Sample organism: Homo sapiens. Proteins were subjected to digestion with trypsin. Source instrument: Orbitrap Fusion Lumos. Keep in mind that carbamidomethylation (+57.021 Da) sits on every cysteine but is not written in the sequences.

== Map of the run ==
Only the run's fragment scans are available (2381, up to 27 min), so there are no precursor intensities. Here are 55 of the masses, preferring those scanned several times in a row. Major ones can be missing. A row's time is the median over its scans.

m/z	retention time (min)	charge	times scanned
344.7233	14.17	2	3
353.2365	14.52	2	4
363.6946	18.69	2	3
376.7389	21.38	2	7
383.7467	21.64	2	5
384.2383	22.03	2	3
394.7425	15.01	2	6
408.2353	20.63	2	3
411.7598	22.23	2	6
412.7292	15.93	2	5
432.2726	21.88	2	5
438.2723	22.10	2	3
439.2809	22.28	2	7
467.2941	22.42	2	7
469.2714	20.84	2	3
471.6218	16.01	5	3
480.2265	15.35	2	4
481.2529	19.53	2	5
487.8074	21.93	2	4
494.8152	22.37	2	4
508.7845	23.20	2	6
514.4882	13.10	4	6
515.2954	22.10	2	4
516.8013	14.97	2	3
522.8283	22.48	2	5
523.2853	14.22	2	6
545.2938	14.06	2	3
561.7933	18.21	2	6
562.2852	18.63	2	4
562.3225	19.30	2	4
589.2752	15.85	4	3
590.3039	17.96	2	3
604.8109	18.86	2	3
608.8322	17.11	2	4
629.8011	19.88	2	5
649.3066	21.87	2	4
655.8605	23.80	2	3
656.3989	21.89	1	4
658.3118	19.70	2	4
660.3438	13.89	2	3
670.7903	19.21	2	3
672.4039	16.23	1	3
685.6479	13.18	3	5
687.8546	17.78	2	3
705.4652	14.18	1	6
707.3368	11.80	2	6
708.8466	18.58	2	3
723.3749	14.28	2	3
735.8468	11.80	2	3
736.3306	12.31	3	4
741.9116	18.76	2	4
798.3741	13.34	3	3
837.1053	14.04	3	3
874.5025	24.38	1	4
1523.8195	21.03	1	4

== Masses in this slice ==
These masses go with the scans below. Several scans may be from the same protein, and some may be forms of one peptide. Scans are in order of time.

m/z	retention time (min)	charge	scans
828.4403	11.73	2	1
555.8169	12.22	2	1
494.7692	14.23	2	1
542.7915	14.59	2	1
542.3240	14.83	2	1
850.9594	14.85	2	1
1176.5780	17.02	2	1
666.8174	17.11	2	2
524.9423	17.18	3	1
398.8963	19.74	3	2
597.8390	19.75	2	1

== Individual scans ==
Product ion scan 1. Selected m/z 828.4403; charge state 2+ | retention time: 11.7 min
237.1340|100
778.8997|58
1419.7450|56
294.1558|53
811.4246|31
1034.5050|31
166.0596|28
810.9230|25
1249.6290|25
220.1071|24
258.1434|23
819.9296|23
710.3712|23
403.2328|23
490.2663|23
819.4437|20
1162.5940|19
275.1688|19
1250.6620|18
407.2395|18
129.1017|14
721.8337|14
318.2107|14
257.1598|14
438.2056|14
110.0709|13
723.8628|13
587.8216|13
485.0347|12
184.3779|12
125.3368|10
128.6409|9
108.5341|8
Possible peptides:
1. VHGLSKEQTSVSGAQK | near certain
Ion assignments:
110.0709  immonium H
129.1017  y1-H2O
237.1340  b2
257.1598  y2-H2O
258.1434  y2-NH3
275.1688  y2
294.1558  b3
403.2328  y4
407.2395  b4
490.2663  y5
710.3712  y14++
778.8997  y15++
819.4437  prec-H2O++
819.9296  prec-NH3++
1034.5050  y10
1162.5940  y11
1249.6290  y12
1419.7450  y14

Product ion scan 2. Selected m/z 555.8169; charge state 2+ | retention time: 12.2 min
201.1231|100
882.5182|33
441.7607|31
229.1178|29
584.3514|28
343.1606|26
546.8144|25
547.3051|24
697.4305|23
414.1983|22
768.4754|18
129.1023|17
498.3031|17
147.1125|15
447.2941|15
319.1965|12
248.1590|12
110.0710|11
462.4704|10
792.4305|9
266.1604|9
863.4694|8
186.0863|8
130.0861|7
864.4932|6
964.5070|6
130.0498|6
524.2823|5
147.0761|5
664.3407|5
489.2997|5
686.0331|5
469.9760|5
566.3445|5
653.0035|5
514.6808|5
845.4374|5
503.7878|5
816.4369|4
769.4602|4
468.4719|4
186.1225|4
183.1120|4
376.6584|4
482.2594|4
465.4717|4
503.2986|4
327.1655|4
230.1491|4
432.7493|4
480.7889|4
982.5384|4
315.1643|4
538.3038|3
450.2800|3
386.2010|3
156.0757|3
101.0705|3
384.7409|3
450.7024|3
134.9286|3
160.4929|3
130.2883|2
Possible peptides:
1. DLNALHKATK | near certain
Ion assignments:
110.0710  immonium H
129.1023  y1-H2O
130.0861  y1-NH3
147.1125  y1
186.0863  internal-NA
201.1231  a2
229.1178  b2
230.1491  y2-H2O
248.1590  y2
266.1604  internal-HK
315.1643  a3
319.1965  y3
343.1606  b3
384.7409  y7++
386.2010  a4
414.1983  b4
432.7493  y8-H2O++
441.7607  y8++
447.2941  y4
450.2800  internal-ALHK
489.2997  y9-H2O++
498.3031  y9++
546.8144  prec-H2O++
547.3051  prec-NH3++
566.3445  y5-H2O
584.3514  y5
664.3407  b6
697.4305  y6
768.4754  y7
792.4305  b7
863.4694  b8
864.4932  y8-H2O
882.5182  y8
964.5070  b9

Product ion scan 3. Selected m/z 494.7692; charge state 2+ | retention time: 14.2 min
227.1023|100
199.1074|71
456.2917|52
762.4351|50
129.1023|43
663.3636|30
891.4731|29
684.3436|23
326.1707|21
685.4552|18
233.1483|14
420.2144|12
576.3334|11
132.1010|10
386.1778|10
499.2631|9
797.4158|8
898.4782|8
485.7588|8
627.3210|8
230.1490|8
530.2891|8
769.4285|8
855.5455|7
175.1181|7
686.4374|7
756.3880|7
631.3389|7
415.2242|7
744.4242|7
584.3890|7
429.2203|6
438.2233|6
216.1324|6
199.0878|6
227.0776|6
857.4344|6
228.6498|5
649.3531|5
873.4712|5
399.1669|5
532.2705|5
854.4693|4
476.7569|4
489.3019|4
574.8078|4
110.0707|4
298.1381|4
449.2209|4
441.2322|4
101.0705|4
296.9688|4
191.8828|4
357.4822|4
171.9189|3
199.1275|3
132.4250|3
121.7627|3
Possible peptides:
1. PEVSSKGATI | near certain
Ion assignments:
132.1010  y1
199.1074  a2
216.1324  internal-SK
227.1023  b2
233.1483  y2
326.1707  b3
420.2144  b9-H2O++
429.2203  b9++
485.7588  prec-H2O++
489.3019  y5
576.3334  y6
663.3636  y7
744.4242  y8-H2O
756.3880  b8
762.4351  y8
857.4344  b9
873.4712  y9-H2O
891.4731  y9

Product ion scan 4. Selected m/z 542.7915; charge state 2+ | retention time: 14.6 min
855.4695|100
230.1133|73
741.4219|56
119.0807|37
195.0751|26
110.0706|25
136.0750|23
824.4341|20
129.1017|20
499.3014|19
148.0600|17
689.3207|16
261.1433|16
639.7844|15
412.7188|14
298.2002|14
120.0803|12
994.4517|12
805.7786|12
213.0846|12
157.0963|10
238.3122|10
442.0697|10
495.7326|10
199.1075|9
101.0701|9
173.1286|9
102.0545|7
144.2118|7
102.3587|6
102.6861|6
Possible peptides:
1. TQNPRVQLE | near certain
Ion assignments:
101.0701  immonium Q
102.0545  immonium E
148.0600  y1
213.0846  b2-NH3
230.1133  b2
261.1433  y2
412.7188  b7++
741.4219  y6
824.4341  b7
855.4695  y7

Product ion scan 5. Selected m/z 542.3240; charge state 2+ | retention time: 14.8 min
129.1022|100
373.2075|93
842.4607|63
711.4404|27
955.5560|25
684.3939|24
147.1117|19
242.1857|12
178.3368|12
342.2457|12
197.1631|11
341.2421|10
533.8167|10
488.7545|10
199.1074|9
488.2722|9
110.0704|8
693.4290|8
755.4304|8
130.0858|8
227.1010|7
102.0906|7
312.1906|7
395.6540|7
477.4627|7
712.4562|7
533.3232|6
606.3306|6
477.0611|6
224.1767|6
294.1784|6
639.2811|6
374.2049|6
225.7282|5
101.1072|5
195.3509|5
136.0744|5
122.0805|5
Possible peptides:
1. KLSAPTIPEK | near certain
Ion assignments:
101.1072  a1
129.1022  y1-H2O
130.0858  y1-NH3
147.1117  y1
199.1074  internal-PT
224.1767  b2-H2O
227.1010  internal-PE
242.1857  b2
294.1784  y5++
312.1906  b3-NH3
373.2075  y3
533.3232  prec-H2O++
533.8167  prec-NH3++
684.3939  y6
693.4290  b7-H2O
711.4404  b7
755.4304  y7
842.4607  y8
955.5560  y9

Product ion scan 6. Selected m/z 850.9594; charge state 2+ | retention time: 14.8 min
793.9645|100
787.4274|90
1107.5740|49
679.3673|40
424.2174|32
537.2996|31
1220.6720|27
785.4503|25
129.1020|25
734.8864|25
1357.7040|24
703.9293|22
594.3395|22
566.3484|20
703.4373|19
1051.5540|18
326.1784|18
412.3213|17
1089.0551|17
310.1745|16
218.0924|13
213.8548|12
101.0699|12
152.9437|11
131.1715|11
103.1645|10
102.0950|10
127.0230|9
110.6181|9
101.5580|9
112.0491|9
Possible peptides:
1. SKQHLGGSQQLLNYK | very likely
Ion assignments:
101.0699  immonium Q
129.1020  y1-H2O
310.1745  y2
326.1784  b3-H2O
424.2174  y3
537.2996  y4
594.3395  b5
679.3673  y12++
734.8864  y13-NH3++
1107.5740  y10
1220.6720  y11
1357.7040  y12

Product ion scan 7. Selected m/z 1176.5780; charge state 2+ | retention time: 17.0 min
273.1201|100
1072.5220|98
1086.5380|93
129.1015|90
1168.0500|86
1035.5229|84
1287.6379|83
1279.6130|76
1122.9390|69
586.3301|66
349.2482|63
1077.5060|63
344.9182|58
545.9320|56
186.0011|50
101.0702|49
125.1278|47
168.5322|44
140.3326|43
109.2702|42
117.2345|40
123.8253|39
Possible peptides: none found

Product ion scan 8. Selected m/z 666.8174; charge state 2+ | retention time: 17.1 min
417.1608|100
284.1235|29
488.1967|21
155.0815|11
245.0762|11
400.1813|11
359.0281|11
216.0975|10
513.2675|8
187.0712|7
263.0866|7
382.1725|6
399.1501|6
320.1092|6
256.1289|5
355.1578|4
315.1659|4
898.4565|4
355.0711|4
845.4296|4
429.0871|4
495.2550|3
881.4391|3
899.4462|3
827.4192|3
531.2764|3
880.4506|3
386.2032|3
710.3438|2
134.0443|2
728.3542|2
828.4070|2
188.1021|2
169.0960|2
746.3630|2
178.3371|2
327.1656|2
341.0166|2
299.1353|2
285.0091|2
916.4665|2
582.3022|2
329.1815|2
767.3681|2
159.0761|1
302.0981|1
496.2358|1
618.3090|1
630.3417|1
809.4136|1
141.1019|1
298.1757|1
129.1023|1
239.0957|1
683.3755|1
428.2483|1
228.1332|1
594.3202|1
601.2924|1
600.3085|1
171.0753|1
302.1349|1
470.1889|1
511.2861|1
Possible peptides:
1. NTTTISQVAPGED | near certain
Ion assignments:
134.0443  y1
141.1019  internal-AP-CO
155.0815  internal-PG
159.0761  internal-GE-CO
169.0960  internal-AP
187.0712  internal-GE
188.1021  a2
216.0975  b2
228.1332  internal-QV
245.0762  y2-H2O
263.0866  y2
284.1235  internal-PGE
299.1353  b3-H2O
302.0981  y3-H2O
315.1659  internal-SQV
320.1092  y3
329.1815  internal-ISQ
355.1578  internal-APGE
386.2032  internal-SQVA
399.1501  y4-H2O
400.1813  b4-H2O
417.1608  y4
428.2483  internal-ISQV
470.1889  y5-H2O
488.1967  y5
513.2675  b5-H2O
531.2764  b5
618.3090  b6
728.3542  b7-H2O
746.3630  b7
827.4192  b8-H2O
828.4070  b8-NH3
845.4296  b8
898.4565  b9-H2O
899.4462  b9-NH3
916.4665  b9

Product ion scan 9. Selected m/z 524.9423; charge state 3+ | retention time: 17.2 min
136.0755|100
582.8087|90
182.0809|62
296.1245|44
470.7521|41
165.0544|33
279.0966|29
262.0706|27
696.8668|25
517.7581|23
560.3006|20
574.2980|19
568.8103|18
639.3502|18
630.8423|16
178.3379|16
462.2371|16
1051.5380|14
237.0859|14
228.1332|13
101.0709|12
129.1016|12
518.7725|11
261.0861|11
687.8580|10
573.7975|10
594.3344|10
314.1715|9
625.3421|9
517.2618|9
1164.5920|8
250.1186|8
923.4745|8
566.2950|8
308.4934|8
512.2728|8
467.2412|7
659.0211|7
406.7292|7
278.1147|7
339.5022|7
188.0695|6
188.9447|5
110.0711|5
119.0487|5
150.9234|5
Compared with scan 6, this peptide measures about 128.10 Da lighter. The peaks in common include scan 6's b5. Shifted by that mass: that scan's y2 to 182.0809 (y1 here), y3 to 296.1245 (y2 here).
Possible peptides:
1. SKQHLGGSQQLLNY | very likely
Ion assignments:
101.0709  immonium Q
110.0711  immonium H
136.0755  immonium Y
182.0809  y1
228.1332  internal-LN
278.1147  y2-H2O
279.0966  y2-NH3
296.1245  y2
462.2371  b9++
517.2618  b10-H2O++
517.7581  b10-NH3++
573.7975  b11-H2O++
574.2980  b11-NH3++
582.8087  b11++
594.3344  b5
630.8423  b12-NH3++
639.3502  b12++
687.8580  b13-NH3++
923.4745  b9

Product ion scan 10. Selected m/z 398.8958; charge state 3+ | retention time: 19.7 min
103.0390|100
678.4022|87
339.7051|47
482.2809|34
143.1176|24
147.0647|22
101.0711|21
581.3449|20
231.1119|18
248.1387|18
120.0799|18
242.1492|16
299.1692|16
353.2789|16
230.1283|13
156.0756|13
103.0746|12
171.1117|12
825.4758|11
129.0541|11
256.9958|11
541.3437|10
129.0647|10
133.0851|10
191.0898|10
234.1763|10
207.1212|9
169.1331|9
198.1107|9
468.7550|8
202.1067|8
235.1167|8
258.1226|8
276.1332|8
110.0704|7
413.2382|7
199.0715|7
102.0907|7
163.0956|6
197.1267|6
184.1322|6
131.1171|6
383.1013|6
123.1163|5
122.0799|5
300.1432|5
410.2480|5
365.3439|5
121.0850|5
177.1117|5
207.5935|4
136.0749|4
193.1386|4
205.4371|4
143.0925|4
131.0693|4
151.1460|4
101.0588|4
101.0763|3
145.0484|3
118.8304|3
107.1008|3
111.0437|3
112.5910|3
Possible peptides:
1. AGLQFPVGRIH | near certain
Ion assignments:
101.0711  a2
110.0704  immonium H
120.0799  immonium F
121.0850  immonium F M+1
129.0647  b2
156.0756  y1
242.1492  b3
299.1692  internal-GLQ
339.7051  y6++
410.2480  internal-PVGR
413.2382  y7++
468.7550  y8-NH3++
482.2809  y4
581.3449  y5
678.4022  y6
825.4758  y7

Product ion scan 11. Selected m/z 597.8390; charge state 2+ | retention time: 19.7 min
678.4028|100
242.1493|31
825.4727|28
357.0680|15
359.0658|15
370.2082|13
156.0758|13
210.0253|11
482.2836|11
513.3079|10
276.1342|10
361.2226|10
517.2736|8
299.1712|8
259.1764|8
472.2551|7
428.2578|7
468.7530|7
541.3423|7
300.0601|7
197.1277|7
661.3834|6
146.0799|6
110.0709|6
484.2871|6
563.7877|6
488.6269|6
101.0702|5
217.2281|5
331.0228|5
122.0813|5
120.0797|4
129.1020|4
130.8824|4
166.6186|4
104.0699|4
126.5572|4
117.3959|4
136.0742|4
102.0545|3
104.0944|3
Same neutral mass as scan 10, in a different charge state and at about the same time. Shared peaks include scan 10's b3, y1, y4, y6 and y7.
Possible peptides:
1. AGLQFPVGRIH | near certain
Ion assignments:
101.0702  a2
110.0709  immonium H
120.0797  immonium F
156.0758  y1
197.1277  internal-PV
242.1493  b3
276.1342  internal-QF
299.1712  internal-GLQ
370.2082  b4
468.7530  y8-NH3++
472.2551  internal-QFPV
482.2836  y4
517.2736  b5
661.3834  y6-NH3
678.4028  y6
825.4727  y7

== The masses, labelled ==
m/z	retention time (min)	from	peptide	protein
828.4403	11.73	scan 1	VHGLSKEQTSVSGAQK	SEMG1
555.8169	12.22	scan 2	DLNALHKATK	SEMG2
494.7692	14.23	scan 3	PEVSSKGATI	H2BC1
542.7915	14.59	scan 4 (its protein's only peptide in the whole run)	TQNPRVQLE	ROPN1 (rests on one peptide)
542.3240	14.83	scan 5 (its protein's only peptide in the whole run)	KLSAPTIPEK	SPATA32 (rests on one peptide)
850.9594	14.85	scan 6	SKQHLGGSQQLLNYK	SEMG2
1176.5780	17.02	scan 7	unlabelled	-
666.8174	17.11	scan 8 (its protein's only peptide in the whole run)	NTTTISQVAPGED	H2AB2 (or a close relative) (rests on one peptide)
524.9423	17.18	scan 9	SKQHLGGSQQLLNY	SEMG2
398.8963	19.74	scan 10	AGLQFPVGRIH	H2AC1 (or a close relative)
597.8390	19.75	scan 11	AGLQFPVGRIH	H2AC1 (or a close relative)

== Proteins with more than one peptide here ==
- Scans 2, 6 and 9: 3 peptides of Semenogelin-2 (SEMG2, Q02383). These scans cover residues 86-110 of its 582 residues.